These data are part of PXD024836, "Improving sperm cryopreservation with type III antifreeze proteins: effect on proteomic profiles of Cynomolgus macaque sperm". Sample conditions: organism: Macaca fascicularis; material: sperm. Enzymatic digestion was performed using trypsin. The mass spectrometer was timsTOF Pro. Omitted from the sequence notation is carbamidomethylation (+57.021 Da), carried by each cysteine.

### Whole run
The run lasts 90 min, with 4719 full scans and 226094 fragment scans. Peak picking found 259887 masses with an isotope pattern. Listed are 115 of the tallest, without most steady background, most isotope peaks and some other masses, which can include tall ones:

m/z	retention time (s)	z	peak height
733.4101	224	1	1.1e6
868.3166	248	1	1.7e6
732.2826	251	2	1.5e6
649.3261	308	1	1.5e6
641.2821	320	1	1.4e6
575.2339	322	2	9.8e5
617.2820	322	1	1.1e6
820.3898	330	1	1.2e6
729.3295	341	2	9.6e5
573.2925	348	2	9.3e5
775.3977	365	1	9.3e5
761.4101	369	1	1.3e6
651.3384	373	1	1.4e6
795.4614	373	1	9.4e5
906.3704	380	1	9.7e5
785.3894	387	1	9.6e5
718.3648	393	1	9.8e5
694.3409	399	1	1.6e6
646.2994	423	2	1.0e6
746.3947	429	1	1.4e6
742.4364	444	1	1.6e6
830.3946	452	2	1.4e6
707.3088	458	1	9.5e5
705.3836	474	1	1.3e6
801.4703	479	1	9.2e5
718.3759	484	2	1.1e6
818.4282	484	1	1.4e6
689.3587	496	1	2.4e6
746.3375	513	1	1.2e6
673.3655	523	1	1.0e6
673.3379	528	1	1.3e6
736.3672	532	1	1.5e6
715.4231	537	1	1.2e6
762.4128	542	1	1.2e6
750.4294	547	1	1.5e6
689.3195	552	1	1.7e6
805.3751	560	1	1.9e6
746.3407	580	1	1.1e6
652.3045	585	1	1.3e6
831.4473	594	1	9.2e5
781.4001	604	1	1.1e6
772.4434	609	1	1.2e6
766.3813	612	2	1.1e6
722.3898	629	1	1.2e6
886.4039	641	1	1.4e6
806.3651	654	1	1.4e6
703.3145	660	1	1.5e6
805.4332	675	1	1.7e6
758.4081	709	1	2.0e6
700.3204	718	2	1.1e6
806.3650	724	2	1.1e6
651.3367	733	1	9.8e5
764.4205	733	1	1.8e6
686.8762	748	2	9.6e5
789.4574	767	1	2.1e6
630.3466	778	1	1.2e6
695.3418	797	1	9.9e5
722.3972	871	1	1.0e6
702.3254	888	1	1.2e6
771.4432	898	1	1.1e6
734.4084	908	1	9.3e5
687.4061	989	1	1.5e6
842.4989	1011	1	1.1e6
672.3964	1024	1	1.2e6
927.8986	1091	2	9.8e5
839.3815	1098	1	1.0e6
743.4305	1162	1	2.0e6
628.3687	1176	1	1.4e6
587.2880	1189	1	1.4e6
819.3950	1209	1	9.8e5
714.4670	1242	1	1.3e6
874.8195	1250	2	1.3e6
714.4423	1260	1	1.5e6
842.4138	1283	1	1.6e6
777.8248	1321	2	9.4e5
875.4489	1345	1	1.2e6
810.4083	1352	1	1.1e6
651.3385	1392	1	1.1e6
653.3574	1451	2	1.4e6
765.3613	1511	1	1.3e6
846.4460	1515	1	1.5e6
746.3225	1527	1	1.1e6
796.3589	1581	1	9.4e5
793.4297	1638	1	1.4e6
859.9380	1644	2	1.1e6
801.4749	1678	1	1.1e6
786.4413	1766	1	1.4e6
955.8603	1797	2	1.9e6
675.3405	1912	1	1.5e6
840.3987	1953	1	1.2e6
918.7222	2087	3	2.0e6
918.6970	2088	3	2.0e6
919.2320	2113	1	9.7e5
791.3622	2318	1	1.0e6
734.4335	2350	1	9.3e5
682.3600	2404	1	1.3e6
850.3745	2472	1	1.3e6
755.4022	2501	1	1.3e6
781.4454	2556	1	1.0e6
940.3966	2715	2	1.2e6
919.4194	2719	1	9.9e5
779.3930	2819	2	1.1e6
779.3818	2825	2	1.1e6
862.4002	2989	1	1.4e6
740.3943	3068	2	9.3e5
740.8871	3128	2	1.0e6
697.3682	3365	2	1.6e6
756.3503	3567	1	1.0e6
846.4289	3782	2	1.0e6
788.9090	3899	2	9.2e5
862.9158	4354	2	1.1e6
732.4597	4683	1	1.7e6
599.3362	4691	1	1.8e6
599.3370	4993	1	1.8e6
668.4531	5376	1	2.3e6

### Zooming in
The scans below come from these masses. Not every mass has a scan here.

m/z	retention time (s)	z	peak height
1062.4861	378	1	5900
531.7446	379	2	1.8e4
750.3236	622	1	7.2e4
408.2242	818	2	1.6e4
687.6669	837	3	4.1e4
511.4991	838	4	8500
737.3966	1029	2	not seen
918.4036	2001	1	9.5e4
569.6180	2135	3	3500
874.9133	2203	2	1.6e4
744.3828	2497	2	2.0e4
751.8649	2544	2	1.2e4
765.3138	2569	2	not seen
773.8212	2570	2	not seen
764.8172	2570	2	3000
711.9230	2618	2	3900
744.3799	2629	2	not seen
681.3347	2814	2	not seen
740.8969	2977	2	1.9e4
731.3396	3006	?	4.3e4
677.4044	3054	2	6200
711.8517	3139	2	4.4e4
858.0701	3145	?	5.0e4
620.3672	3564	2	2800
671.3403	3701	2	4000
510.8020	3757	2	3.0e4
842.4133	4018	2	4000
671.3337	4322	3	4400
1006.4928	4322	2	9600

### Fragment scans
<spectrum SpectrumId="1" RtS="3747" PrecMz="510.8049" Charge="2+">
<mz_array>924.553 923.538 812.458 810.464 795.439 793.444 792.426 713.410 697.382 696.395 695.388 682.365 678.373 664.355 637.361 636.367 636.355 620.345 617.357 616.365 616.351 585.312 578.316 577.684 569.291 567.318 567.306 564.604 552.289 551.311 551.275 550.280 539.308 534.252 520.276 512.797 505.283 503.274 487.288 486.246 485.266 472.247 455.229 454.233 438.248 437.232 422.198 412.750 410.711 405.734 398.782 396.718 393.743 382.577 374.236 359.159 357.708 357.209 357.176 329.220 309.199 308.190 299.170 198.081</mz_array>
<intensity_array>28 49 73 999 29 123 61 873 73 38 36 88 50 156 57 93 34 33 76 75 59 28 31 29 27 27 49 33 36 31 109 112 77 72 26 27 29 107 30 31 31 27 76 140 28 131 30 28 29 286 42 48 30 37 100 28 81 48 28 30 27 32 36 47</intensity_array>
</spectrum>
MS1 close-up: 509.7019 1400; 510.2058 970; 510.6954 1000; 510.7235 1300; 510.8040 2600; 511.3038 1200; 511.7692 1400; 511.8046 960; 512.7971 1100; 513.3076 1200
Peptide call: PLPPLENLK (prob. 99%)
Annotated peaks: 810.464 (y7); 713.410 (y6); 405.734 (y7++); 664.355 (int PPLENL); 437.232 (int PPLE); 793.444 (y7-NH3); 551.275 (int PPLEN); 503.274 (y4); 374.236 (y3); 616.365 (y5); 567.306 (int PLENL); 923.538 (y8); 357.209 (y6++); 696.395 (y6-NH3); 308.190 (b3); 485.266 (y4-H2O); 486.246 (y4-NH3)

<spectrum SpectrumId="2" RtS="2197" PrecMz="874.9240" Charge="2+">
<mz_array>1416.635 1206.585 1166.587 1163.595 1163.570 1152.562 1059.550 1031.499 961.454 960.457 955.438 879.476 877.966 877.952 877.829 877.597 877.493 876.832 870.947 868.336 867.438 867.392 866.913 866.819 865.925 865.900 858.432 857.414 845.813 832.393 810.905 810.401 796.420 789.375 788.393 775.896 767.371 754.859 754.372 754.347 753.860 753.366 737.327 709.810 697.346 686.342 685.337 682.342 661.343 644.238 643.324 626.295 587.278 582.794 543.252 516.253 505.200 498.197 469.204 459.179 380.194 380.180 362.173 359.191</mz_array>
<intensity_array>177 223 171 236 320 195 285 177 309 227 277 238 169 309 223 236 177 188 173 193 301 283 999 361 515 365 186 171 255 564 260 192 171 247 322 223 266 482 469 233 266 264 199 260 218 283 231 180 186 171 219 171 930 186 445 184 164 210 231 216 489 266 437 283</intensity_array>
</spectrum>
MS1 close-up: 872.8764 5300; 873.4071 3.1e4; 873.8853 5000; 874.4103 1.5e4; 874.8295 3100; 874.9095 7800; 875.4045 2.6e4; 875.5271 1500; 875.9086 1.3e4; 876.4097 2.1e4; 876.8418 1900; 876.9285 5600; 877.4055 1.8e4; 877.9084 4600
Peptide call: ELHYFVQNHFTSAR (prob. 99%)
Annotated peaks: 832.393 (y7); 865.925 (parent-H2O++); 380.194 (b3); 543.252 (b4); 362.173 (b3-H2O); 1059.550 (y9); 753.860 (y12++); 810.905 (y13++ 13C); 789.375 (b6); 685.337 (y11++); 960.457 (y8); 1206.585 (y10); 810.401 (y13++); 516.253 (b8++); 1031.499 (b8); 1416.635 (b11)

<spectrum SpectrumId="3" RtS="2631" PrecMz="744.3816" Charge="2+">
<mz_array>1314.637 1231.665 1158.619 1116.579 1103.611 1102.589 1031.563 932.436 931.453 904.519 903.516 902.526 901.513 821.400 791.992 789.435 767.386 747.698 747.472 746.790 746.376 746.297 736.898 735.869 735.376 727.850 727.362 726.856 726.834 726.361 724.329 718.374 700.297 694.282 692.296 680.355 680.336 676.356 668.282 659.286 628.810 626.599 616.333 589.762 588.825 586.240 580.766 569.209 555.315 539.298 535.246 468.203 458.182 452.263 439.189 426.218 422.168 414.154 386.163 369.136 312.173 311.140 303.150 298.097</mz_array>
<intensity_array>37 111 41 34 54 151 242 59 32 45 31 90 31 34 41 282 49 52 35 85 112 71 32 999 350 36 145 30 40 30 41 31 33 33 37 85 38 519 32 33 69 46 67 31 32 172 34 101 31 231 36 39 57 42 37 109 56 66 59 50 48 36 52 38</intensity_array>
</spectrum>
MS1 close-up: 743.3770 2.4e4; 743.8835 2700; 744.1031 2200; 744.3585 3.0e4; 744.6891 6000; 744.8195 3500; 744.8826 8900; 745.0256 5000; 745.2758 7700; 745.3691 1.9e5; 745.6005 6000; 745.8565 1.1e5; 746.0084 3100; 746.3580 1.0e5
Peptide call: QEGAAELIHLNHR (prob. 99%)
Annotated peaks: 735.869 (parent-NH3++); 676.356 (y5); 735.376 (parent-H2O++); 789.435 (y6); 1031.563 (y8); 539.298 (y4); 586.240 (b6); 1102.589 (y9); 426.218 (y3); 569.209 (b6-NH3); 902.526 (y7); 680.355 (y12++); 932.436 (b9-NH3); 386.163 (b4); 369.136 (b4-NH3); 312.173 (y2); 298.097 (b3-NH3); 439.189 (b5-H2O); 931.453 (b9-H2O)

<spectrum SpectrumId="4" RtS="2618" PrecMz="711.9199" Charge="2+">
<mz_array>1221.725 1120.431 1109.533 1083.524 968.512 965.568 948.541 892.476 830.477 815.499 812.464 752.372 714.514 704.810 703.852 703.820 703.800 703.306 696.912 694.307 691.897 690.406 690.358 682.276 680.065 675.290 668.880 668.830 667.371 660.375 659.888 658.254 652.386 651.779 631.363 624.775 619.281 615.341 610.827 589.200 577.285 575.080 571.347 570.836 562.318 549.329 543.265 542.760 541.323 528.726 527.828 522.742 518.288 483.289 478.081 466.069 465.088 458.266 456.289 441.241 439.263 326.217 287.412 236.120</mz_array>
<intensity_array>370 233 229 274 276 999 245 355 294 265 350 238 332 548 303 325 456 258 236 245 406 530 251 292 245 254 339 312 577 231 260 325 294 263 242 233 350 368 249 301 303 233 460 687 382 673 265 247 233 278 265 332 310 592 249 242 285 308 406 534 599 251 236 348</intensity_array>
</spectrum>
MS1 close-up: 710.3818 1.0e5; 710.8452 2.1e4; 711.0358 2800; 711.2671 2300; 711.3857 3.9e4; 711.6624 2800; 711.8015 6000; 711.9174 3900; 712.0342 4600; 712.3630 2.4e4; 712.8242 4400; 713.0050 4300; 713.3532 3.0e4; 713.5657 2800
Peptide call: STLRPPTTLPALR (prob. 70%) or something else (prob. 30%)
Annotated peaks: 965.568 (y9); 439.263 (y4-NH3); 483.289 (y9++); 441.241 (b4-NH3); 456.289 (y4); 458.266 (b4); 659.888 (y12-NH3++); 948.541 (y9-NH3)

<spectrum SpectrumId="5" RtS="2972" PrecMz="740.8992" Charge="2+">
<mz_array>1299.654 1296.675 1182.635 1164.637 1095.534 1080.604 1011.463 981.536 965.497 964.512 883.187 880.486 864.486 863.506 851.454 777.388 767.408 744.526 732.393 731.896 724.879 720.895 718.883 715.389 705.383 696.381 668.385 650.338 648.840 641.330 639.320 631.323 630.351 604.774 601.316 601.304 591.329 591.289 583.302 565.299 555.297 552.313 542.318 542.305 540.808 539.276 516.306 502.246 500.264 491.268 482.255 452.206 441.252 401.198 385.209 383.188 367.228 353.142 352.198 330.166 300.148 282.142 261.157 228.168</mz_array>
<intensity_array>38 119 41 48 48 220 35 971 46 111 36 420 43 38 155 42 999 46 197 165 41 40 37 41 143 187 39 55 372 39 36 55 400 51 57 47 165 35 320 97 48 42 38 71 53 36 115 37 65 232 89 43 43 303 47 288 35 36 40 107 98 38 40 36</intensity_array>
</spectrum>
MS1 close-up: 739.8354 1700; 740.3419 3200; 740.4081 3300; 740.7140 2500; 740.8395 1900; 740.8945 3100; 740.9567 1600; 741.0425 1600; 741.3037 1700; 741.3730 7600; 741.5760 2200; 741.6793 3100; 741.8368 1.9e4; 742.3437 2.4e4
Peptide call: ALDTVTIHNEVLR (prob. 99%)
Annotated peaks: 767.408 (y6); 981.536 (y8); 880.486 (y7); 630.351 (y5); 648.840 (y11++); 583.302 (b6-H2O); 401.198 (b4); 383.188 (b4-H2O); 491.268 (y8++); 1080.604 (y9); 732.393 (parent-NH3++); 696.381 (b7-H2O); 731.896 (parent-H2O++); 591.329 (y10++); 851.454 (b8); 705.383 (y12++); 1296.675 (y11); 516.306 (y4); 964.512 (y8-NH3); 300.148 (b3); 482.255 (b5-H2O); 500.264 (b5); 601.316 (b6); 540.808 (y9++); 1164.637 (y10-NH3); 965.497 (b9); 282.142 (b3-H2O)

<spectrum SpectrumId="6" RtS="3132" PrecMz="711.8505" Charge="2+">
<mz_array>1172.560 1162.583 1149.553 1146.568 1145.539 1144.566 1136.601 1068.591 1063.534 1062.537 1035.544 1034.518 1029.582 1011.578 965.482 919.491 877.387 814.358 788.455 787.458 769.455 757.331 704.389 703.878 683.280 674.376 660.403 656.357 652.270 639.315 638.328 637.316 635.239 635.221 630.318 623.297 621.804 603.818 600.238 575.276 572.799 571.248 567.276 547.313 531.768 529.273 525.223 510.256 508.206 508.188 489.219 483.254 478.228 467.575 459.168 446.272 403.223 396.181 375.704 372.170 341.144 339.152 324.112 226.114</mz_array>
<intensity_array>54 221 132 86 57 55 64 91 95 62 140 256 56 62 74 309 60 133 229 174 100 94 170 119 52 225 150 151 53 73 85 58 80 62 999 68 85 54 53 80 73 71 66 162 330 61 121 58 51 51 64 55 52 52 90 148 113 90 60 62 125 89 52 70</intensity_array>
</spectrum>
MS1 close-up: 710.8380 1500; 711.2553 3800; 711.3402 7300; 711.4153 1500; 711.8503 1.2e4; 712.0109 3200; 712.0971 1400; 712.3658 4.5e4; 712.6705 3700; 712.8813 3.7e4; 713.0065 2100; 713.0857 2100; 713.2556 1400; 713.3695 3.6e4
Peptide call: YPQDMQLTWLK (prob. 99%)
Annotated peaks: 630.318 (y10++); 919.491 (y7); 1034.518 (y8); 788.455 (y6); 1162.583 (y9); 547.313 (y4); 660.403 (y5); 446.272 (y3); 621.804 (y10-NH3++); 635.239 (b5); 529.273 (int QLTW); 1145.539 (y9-NH3); 1144.566 (y9-H2O); 600.238 (int PQDMQ)

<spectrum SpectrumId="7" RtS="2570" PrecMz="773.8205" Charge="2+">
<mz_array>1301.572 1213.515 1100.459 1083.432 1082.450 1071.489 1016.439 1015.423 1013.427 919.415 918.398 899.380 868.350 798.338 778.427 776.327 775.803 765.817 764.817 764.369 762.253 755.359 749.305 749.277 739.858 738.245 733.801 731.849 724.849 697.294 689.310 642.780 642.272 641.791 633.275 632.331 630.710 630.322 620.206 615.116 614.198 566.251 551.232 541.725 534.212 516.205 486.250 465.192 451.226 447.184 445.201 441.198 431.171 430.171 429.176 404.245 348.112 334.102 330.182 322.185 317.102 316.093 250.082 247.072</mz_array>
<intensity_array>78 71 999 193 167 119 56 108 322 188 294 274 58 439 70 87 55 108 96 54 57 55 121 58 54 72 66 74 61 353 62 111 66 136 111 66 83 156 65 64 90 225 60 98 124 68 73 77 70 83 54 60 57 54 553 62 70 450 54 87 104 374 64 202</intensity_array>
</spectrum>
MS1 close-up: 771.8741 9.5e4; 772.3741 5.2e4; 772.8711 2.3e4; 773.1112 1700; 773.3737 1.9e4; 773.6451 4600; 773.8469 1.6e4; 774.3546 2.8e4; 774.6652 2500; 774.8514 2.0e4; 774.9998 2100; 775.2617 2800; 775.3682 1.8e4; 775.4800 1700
Peptide call: DMSISNTTMDEFR (prob. 99%)
Annotated peaks: 1100.459 (y9); 429.176 (b4-H2O); 334.102 (b3); 798.338 (y6); 316.093 (b3-H2O); 697.294 (y5); 1013.427 (y8); 899.380 (y7); 566.251 (y4); 247.072 (b2); 1083.432 (y9-NH3); 1082.450 (y9-H2O); 641.791 (y11-H2O++); 534.212 (b5); 749.305 (b7); 541.725 (y9-H2O++); 764.817 (parent-H2O++); 322.185 (y2); 447.184 (b4); 451.226 (y3); 516.205 (b5-H2O); 642.272 (y11-NH3++)

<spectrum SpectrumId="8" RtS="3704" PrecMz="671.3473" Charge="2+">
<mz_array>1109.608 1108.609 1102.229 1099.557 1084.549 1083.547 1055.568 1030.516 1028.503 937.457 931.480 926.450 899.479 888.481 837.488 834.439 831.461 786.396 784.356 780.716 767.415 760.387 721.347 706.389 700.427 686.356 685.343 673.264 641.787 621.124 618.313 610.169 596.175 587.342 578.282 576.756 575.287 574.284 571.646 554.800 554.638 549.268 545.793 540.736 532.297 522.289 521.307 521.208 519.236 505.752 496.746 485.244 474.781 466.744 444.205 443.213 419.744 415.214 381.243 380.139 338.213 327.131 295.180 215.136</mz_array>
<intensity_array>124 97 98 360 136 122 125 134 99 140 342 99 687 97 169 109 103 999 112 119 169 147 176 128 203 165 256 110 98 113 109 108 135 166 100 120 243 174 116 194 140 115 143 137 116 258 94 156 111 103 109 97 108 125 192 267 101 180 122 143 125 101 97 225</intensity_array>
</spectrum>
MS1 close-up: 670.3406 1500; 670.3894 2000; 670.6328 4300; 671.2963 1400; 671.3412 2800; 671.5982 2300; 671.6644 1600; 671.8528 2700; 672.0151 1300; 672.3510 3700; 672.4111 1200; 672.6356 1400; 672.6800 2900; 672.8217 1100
Peptide call: ELAEITYDIFK (prob. 99%)
Annotated peaks: 786.396 (y6); 899.479 (y7); 1099.557 (y9); 443.213 (b4); 522.289 (y4); 685.343 (y5); 215.136 (a2); 415.214 (a4); 380.139 (int TYD)

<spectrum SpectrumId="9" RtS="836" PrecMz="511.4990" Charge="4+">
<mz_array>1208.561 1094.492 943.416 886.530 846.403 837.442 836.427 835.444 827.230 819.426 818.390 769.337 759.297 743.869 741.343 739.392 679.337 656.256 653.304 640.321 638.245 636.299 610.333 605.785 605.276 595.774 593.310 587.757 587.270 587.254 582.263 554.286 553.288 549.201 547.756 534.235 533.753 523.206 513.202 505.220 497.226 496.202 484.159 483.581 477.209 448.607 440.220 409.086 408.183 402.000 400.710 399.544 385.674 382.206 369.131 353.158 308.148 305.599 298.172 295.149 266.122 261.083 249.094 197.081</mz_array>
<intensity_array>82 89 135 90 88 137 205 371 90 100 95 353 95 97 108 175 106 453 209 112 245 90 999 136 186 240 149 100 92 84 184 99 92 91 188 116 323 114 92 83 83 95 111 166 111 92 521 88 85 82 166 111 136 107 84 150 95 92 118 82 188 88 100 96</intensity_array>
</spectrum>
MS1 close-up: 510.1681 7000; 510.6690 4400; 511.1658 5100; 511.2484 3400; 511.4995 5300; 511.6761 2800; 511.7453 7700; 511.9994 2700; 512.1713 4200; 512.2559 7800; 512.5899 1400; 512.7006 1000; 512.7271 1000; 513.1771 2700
Peptide call: HQSTSDLLT(-18.01)ENPQVAQHR (prob. 25%) or HQSTSDLLTE(-18.01)NPQVAQHR (prob. 15%) or something else (prob. 60%)
Annotated peaks under the best match: 610.333 (y5); 656.256 (b6); 835.444 (y7); 769.337 (b7); 638.245 (b6-H2O); 595.774 (b11-H2O++); 653.304 (b12++); 266.122 (b2); 547.756 (b10++); 353.158 (b3); 593.310 (y16+++); 741.343 (a7); 249.094 (b2-NH3); 1094.492 (b10); 295.149 (y2-NH3); 1208.561 (b11)

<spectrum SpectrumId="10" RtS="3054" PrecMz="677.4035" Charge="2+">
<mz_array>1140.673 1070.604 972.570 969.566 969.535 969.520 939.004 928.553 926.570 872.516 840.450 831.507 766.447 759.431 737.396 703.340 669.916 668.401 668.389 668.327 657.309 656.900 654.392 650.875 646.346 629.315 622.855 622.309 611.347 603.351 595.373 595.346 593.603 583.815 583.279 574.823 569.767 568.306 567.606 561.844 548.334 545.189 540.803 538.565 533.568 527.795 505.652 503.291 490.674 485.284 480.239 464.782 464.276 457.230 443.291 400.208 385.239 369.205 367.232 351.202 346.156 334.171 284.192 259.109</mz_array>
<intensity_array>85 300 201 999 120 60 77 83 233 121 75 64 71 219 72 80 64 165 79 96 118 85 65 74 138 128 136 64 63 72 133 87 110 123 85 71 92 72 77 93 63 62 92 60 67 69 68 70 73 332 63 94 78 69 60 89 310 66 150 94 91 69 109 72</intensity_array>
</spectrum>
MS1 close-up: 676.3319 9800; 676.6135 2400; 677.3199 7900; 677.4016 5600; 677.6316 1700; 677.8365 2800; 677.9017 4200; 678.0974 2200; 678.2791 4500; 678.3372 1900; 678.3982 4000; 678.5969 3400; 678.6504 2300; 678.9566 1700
Peptide call: GLLTPIIK(+43.01)DAAAK (prob. 30%) or GLLTPIIKDAAAK(+43.01) (prob. 10%) or something else (prob. 60%)
Annotated peaks under the best match: 969.566 (y9); 485.284 (y9++); 385.239 (b4); 1070.604 (y10); 759.431 (y7); 668.401 (parent-H2O++); 367.232 (b4-H2O); 646.346 (y6); 595.373 (b6); 629.315 (y6-NH3); 872.516 (y8); 284.192 (b3); 595.346 (b12-H2O++); 464.276 (b5-H2O); 457.230 (y5-H2O)

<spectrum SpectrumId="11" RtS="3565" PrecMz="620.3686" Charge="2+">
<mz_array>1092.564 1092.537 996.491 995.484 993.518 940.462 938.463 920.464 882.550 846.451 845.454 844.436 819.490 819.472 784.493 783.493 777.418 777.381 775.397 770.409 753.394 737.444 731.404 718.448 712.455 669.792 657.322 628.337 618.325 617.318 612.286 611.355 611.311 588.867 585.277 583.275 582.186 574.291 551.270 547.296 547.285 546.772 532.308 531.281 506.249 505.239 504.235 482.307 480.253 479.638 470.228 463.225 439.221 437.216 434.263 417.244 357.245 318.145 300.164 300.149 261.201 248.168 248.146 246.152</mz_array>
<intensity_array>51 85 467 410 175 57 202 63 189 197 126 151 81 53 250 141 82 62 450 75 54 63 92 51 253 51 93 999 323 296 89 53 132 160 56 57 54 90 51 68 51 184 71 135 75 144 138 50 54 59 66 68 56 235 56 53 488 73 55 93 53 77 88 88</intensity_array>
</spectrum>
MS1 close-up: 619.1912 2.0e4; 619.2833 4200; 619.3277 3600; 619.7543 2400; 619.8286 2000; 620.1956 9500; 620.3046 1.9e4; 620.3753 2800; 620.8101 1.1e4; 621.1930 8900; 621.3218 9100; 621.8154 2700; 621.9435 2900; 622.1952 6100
Peptide call: M(+15.99)PIVAELIPLK (prob. 80%) or something else (prob. 20%)
Annotated peaks: 357.245 (y3); 712.455 (y6); 882.550 (y8); 783.493 (y7); 657.322 (b6); 819.490 (b8-CH4SO); 770.409 (b7); 611.355 (parent-H2O++)

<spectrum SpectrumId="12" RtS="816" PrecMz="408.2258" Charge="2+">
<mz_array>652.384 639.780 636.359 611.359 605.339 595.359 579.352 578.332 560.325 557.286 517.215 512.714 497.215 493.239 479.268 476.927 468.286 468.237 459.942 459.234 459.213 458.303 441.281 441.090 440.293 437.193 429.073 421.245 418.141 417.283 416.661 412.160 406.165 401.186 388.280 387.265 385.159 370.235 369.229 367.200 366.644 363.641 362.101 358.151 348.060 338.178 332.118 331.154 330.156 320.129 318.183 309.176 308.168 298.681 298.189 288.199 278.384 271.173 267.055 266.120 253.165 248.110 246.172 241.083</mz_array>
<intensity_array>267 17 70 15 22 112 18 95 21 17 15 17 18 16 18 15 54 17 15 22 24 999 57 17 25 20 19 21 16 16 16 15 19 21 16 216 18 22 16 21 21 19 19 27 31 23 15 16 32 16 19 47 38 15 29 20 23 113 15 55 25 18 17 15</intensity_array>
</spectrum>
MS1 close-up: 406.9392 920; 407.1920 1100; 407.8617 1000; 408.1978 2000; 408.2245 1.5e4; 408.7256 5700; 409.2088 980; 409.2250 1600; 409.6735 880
Peptide call: YGHAVLR (prob. 98%)
Annotated peaks: 458.303 (y4); 652.384 (y6); 387.265 (y3); 271.173 (y2-NH3); 595.359 (y5); 578.332 (y5-NH3); 441.281 (y4-NH3); 266.120 (int GHA); 308.168 (int HAV); 330.156 (a3); 298.189 (y5++); 358.151 (b3); 440.293 (y4-H2O); 370.235 (y3-NH3); 288.199 (y2); 318.183 (y6-NH3++)

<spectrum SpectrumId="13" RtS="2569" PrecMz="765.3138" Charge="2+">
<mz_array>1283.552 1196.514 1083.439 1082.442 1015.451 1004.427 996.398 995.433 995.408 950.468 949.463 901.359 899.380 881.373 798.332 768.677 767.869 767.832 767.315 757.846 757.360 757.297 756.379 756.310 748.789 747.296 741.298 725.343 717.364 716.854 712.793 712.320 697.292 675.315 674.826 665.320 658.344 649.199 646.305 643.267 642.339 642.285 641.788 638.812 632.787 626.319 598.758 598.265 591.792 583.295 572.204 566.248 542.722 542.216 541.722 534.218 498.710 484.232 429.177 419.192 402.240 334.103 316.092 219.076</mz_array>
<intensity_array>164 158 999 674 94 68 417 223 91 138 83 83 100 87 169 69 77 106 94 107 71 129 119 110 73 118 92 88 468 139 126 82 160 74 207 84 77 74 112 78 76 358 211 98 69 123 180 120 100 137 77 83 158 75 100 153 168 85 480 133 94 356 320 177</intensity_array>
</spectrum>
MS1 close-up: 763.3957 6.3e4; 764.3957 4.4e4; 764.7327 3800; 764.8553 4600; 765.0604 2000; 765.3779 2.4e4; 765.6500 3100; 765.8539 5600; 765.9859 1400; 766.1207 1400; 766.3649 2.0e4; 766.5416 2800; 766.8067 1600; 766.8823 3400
Against scan 7, the neutral mass is about 17.01 Da lighter. Shared peaks include that scan's b3, b5, y4, y5, y6 and y7. Moved by the same mass: scan 7's y8 to 996.398, y9 to 1083.439.
Peptide call: DMSISN(-17.03)TTMDEFR (prob. 90%)
Annotated peaks: 1083.439 (y9); 429.177 (b4-H2O); 996.398 (y8); 642.285 (y11++); 334.103 (b3); 316.092 (b3-H2O); 598.758 (y10++); 219.076 (a2); 798.332 (y6); 498.710 (y8++); 1283.552 (y11); 697.292 (y5); 1196.514 (y10); 534.218 (b5); 419.192 (int MSIS); 756.310 (parent-H2O++); 899.380 (y7); 881.373 (y7-H2O); 566.248 (y4); 542.216 (y9++)

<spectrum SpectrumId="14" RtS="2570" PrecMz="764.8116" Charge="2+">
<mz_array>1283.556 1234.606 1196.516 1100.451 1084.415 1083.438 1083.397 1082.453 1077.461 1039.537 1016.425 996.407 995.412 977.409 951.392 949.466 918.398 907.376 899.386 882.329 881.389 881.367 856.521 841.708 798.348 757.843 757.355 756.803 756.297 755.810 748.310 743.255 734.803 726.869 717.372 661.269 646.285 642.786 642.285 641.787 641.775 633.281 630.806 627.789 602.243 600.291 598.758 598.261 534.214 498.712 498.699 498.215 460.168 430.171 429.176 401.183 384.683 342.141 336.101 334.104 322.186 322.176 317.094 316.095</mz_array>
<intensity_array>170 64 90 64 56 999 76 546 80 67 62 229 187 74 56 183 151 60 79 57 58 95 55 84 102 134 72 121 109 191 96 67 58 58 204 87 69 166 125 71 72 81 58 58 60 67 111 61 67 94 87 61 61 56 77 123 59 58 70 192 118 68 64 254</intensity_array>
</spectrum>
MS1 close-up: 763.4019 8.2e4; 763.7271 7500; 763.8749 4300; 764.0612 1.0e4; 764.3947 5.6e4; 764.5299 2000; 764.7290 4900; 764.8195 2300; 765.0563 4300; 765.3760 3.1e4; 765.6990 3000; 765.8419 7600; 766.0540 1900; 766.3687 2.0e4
Against scan 7, the neutral mass is about 18.02 Da lighter. Shared peaks include that scan's b3, b5, y2 and y6. Shifted by that mass: that scan's y8 to 995.412, y9 to 1082.453.
Peptide call: DMSISNT(-18.01)TMDEFR (prob. 65%) or DMSISNTT(-18.01)MDEFR (prob. 5%) or DMSIS(-18.01)NTTMDEFR (prob. 5%) or something else (prob. 25%)
Annotated peaks under the best match: 1082.453 (y9); 316.095 (b3-H2O); 996.407 (y8 13C); 334.104 (b3); 755.810 (parent-H2O++); 995.412 (y8); 756.803 (parent-NH3++ 13C); 322.186 (y2); 756.297 (parent-NH3++); 798.348 (y6); 633.281 (y11-NH3++); 429.176 (b4-H2O); 977.409 (y8-H2O); 641.787 (y11++); 534.214 (b5); 498.215 (y8++); 881.389 (y7); 430.171 (int NT(-18.01)TM)

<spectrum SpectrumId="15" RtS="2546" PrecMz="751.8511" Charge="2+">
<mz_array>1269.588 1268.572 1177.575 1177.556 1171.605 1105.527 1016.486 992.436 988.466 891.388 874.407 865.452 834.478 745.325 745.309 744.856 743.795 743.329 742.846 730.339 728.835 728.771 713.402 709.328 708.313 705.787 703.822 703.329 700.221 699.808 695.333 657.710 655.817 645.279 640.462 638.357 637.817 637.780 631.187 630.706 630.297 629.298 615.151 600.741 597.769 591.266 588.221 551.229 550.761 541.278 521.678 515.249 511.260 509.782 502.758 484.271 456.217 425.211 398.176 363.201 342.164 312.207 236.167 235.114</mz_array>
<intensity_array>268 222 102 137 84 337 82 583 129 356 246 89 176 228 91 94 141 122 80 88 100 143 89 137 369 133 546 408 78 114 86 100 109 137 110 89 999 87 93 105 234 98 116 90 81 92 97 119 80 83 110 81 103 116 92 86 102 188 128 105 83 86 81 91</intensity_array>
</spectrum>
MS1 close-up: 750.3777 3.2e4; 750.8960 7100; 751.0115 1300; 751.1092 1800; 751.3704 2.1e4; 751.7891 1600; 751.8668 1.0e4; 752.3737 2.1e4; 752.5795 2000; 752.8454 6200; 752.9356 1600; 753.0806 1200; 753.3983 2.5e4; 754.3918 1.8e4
Peptide call: PHYLTFDGFSYR (prob. 99%)
Annotated peaks: 992.436 (y8); 703.329 (y11++); 891.388 (y7); 1105.527 (y9); 874.407 (b7); 1268.572 (y10); 425.211 (y3); 398.176 (b3); 743.329 (parent-NH3++); 511.260 (b4); 629.298 (y5); 235.114 (b2); 742.846 (parent-H2O++)

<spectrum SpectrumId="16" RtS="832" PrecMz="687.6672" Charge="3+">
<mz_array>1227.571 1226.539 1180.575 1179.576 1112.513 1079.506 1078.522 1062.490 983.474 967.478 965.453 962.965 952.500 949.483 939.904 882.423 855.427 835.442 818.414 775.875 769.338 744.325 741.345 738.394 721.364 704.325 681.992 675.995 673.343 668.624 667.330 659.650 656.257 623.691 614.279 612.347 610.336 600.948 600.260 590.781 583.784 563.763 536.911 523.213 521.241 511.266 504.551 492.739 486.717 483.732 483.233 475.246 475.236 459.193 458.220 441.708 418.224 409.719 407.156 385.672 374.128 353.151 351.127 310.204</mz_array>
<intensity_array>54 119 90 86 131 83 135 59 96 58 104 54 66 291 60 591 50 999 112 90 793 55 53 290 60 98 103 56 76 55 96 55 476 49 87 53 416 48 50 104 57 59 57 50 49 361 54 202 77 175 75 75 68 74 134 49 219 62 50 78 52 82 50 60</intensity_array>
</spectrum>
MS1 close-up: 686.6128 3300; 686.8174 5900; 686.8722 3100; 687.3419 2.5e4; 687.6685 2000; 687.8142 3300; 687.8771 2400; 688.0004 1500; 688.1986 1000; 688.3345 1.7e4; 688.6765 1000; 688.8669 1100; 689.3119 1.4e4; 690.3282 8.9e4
Peptide call: HQSTSDLLTENPQVAQHR (prob. 99%)
Annotated peaks: 835.442 (y7); 769.338 (b7); 882.423 (b8); 656.257 (b6); 610.336 (y5); 511.266 (y4); 949.483 (y8); 738.394 (y6); 418.224 (y7++); 483.732 (b9-NH3++); 1078.522 (y9); 458.220 (int LTEN); 1112.513 (b10); 1226.539 (b11); 818.414 (y7-NH3); 965.453 (b9-H2O); 681.992 (parent-NH3+++); 983.474 (b9); 1180.575 (y10 13C); 775.875 (b14++); 1179.576 (y10); 353.151 (b3); 475.246 (y8++); 483.233 (b9-H2O++); 409.719 (y7-NH3++); 721.364 (y6-NH3); 741.345 (a7); 523.213 (b5-H2O); 441.708 (b8++)

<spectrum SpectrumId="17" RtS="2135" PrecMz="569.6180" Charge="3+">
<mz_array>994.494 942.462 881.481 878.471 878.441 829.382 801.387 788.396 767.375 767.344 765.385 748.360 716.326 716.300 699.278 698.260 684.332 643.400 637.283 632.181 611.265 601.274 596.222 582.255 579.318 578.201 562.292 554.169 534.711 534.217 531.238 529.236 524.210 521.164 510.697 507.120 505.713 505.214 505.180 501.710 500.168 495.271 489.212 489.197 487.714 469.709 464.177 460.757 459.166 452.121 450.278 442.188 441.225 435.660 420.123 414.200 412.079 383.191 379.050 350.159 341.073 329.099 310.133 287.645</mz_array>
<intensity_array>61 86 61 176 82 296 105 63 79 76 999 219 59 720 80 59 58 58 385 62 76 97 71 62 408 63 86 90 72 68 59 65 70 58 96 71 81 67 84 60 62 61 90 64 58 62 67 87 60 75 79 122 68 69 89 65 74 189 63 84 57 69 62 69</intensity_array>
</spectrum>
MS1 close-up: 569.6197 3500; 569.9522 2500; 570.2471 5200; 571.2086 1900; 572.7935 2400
Peptide call: KEDDIDLLGEEFRK (prob. 90%)
Annotated peaks: 765.385 (y6); 716.300 (b6); 579.318 (y4); 829.382 (b7); 748.360 (y6-NH3); 383.191 (y6++); 878.471 (y7); 801.387 (a7); 601.274 (b5); 562.292 (y4-NH3); 942.462 (b8); 699.278 (b6-NH3); 450.278 (y3); 459.166 (int DDID)

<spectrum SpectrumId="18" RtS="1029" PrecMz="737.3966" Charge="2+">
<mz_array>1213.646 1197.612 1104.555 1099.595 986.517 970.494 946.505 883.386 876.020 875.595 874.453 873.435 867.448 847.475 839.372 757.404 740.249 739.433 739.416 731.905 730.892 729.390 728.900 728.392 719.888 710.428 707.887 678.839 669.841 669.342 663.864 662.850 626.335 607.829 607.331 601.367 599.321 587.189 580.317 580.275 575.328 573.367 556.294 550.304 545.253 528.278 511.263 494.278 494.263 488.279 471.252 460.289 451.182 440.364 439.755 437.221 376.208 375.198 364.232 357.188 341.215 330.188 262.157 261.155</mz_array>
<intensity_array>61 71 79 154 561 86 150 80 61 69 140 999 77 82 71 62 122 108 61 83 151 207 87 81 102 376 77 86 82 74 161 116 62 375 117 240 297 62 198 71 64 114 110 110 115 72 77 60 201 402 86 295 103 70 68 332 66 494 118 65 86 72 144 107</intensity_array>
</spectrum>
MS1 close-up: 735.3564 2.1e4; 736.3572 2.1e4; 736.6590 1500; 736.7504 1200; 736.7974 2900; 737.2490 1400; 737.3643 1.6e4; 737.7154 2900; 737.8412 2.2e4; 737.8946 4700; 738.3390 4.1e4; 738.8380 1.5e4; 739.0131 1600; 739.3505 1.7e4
Peptide call: FLNLIHHAAQGPR (prob. 99%)
Annotated peaks: 873.435 (y8); 986.517 (y9); 375.198 (b3); 488.279 (b4); 437.221 (y8++); 599.321 (y6); 460.289 (a4); 601.367 (b5); 663.864 (y12++); 1099.595 (y10); 946.505 (b8); 364.232 (int LIH); 607.331 (y11++); 573.367 (a5); 550.304 (y10++); 261.155 (b2); 728.900 (parent-H2O++ 13C); 341.215 (int LNL); 471.252 (b4-NH3); 728.392 (parent-H2O++); 511.263 (y5-NH3); 528.278 (y5); 357.188 (b3-H2O); 1213.646 (y11)

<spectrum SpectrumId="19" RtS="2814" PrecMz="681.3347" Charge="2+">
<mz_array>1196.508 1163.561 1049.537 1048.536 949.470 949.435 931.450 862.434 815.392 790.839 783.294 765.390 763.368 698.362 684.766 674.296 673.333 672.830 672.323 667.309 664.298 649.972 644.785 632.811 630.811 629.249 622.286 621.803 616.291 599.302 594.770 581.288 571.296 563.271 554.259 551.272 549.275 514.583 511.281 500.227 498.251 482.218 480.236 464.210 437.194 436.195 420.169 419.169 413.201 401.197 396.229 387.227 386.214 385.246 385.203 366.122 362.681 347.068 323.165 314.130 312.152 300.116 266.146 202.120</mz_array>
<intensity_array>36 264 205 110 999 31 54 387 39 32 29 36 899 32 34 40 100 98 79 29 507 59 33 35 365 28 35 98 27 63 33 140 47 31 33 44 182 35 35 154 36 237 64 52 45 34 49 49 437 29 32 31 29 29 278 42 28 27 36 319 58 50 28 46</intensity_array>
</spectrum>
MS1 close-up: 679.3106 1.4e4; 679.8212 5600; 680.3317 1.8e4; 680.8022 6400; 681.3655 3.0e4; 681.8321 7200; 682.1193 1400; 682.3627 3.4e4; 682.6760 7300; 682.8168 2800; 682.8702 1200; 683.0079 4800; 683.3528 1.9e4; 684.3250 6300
Peptide call: TPDVSVVDLTCR (prob. 99%)
Annotated peaks: 949.470 (y8); 763.368 (y6); 664.298 (y5); 413.201 (b4); 862.434 (y7); 630.811 (y11++); 314.130 (b3); 385.203 (a4); 1163.561 (y10); 482.218 (b5-H2O); 549.275 (y4); 500.227 (b5); 581.288 (b6-H2O); 1048.536 (y9); 673.333 (parent-NH3++ 13C); 672.830 (parent-NH3++); 621.803 (y11-H2O++); 672.323 (parent-H2O++); 599.302 (b6); 312.152 (int PDV); 931.450 (y8-H2O); 419.169 (y3-NH3); 498.251 (int PDVSV); 622.286 (y11-NH3++); 436.195 (y3); 698.362 (b7); 401.197 (int DVSV)

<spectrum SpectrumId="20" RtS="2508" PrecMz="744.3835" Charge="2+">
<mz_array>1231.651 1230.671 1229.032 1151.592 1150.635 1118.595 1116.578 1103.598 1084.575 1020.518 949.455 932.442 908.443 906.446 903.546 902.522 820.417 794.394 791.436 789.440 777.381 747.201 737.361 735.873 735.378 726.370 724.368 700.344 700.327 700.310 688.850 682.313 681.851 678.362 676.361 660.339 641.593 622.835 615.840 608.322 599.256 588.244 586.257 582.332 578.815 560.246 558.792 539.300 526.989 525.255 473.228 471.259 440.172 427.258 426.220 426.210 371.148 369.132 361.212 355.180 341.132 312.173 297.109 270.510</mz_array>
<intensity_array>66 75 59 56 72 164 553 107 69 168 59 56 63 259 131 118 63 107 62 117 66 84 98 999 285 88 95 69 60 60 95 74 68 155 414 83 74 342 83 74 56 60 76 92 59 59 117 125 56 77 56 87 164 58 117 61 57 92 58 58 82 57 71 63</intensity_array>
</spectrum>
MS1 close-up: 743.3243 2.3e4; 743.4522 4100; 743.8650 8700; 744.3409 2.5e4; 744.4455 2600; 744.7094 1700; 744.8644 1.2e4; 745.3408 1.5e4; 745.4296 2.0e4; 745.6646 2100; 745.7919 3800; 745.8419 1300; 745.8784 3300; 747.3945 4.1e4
Same precursor as scan 3, but 2 min earlier. Recurring here: that scan's y2, y3, y4, y5, y6 and y7.
Peptide call: QEGAAELIHLNHR (prob. 99%)
Annotated peaks: 735.873 (parent-NH3++); 676.361 (y5); 735.378 (parent-H2O++); 440.172 (b5-NH3); 539.300 (y4); 902.522 (y7); 426.220 (y3); 789.440 (y6); 794.394 (b8-H2O); 615.840 (y11++); 586.257 (b6); 1230.671 (y11); 682.313 (b7-NH3); 578.815 (y10-NH3++); 312.173 (y2); 932.442 (b9-NH3)

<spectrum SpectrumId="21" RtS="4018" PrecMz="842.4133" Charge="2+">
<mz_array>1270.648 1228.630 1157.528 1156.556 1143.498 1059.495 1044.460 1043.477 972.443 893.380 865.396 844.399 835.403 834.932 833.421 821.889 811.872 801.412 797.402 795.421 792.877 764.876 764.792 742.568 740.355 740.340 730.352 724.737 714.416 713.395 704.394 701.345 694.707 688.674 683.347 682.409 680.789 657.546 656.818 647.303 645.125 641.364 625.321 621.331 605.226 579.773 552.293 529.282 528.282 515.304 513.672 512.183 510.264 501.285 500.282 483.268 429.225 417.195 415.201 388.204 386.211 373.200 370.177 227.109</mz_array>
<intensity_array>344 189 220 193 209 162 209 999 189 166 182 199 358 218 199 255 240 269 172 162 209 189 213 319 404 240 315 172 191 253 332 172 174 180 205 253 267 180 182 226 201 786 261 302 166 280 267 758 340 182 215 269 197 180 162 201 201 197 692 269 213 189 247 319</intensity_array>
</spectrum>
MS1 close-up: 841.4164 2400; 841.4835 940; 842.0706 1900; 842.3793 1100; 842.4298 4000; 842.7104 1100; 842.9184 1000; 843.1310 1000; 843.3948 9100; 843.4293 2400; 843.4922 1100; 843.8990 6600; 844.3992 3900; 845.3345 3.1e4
Peptide call: VPSMIIAMTDGELVAH (prob. 99%)
Annotated peaks: 1043.477 (y10); 641.364 (b6); 415.201 (b4); 740.355 (y7); 528.282 (b5); 227.109 (y2); 625.321 (y6); 792.877 (y15++); 833.421 (parent-H2O++); 510.264 (b5-H2O); 1156.556 (y11); 972.443 (y9); 1059.495 (b10)

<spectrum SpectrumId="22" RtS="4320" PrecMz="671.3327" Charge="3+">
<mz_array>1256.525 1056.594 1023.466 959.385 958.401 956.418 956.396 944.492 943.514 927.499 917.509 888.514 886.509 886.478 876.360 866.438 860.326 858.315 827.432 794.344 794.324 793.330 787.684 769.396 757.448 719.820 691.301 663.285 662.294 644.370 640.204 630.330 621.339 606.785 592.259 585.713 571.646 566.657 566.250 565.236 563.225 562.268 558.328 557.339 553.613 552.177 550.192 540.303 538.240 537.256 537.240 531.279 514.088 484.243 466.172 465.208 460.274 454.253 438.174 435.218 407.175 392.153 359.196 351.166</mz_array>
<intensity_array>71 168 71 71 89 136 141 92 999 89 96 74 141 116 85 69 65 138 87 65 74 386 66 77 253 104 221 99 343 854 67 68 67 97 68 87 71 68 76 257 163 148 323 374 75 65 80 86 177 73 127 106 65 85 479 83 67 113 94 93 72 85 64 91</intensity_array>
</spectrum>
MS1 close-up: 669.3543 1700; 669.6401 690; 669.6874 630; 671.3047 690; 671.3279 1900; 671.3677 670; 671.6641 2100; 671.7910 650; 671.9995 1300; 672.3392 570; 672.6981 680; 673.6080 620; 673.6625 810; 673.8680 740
Peptide call: CTGFVPMYIGEISPTALR (prob. 99%)
Annotated peaks: 943.514 (y9); 644.370 (y6); 466.172 (b4); 793.330 (b7); 557.339 (y5); 662.294 (b6); 565.236 (b5); 757.448 (y7); 1056.594 (y10); 562.268 (int PMYIG); 956.396 (b8); 438.174 (a4); 540.303 (y5-NH3)

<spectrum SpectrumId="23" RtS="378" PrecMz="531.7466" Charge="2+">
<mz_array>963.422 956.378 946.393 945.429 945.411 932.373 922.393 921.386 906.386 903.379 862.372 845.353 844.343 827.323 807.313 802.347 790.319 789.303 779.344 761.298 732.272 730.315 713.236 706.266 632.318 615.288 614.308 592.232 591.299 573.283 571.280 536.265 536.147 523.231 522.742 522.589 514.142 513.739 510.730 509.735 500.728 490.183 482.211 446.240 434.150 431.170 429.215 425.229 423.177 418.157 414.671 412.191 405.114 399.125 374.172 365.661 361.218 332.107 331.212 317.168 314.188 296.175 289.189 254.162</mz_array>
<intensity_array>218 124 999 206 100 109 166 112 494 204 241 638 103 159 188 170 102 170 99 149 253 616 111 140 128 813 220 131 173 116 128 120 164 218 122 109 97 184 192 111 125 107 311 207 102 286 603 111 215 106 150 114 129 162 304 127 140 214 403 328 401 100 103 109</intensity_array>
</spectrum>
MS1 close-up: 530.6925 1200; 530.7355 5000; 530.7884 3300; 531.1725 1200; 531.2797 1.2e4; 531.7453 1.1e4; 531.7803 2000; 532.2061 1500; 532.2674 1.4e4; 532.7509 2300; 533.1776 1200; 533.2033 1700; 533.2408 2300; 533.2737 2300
Peptide call: VTDDWDRR (prob. 98%)
Annotated peaks: 946.393 (y7-NH3); 615.288 (y4-NH3); 845.353 (y6-NH3); 730.315 (y5-NH3); 429.215 (y3-NH3); 331.212 (y2); 314.188 (y2-NH3); 482.211 (y7++); 374.172 (y5++); 431.170 (b4); 732.272 (b6); 862.372 (y6); 614.308 (y4-H2O); 523.231 (parent-NH3++); 963.422 (y7); 423.177 (y6-NH3++); 332.107 (int TDD); 446.240 (y3); 632.318 (y4); 365.661 (y5-NH3++); 522.742 (parent-H2O++); 945.411 (y7-H2O)

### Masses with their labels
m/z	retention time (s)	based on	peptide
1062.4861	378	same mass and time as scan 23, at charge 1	VTDDWDRR
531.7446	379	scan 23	VTDDWDRR
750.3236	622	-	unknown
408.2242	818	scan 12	YGHAVLR
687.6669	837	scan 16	HQSTSDLLTENPQVAQHR
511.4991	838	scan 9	HQSTSDLLT(-18.01)ENPQVAQHR (only a guess)
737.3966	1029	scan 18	FLNLIHHAAQGPR
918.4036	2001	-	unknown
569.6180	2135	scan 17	KEDDIDLLGEEFRK
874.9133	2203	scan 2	ELHYFVQNHFTSAR
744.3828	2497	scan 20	QEGAAELIHLNHR
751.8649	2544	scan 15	PHYLTFDGFSYR
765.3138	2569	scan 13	DMSISN(-17.03)TTMDEFR
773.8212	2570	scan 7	DMSISNTTMDEFR
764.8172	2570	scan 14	DMSISNT(-18.01)TMDEFR (uncertain)
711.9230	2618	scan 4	STLRPPTTLPALR (uncertain)
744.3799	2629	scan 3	QEGAAELIHLNHR
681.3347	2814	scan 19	TPDVSVVDLTCR
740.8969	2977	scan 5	ALDTVTIHNEVLR
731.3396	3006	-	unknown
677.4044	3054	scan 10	GLLTPIIK(+43.01)DAAAK (only a guess)
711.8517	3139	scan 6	YPQDMQLTWLK
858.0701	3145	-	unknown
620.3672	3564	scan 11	M(+15.99)PIVAELIPLK (uncertain)
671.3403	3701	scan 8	ELAEITYDIFK
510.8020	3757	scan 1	PLPPLENLK
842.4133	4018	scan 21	VPSMIIAMTDGELVAH
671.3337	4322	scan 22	CTGFVPMYIGEISPTALR
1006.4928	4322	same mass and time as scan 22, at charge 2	CTGFVPMYIGEISPTALR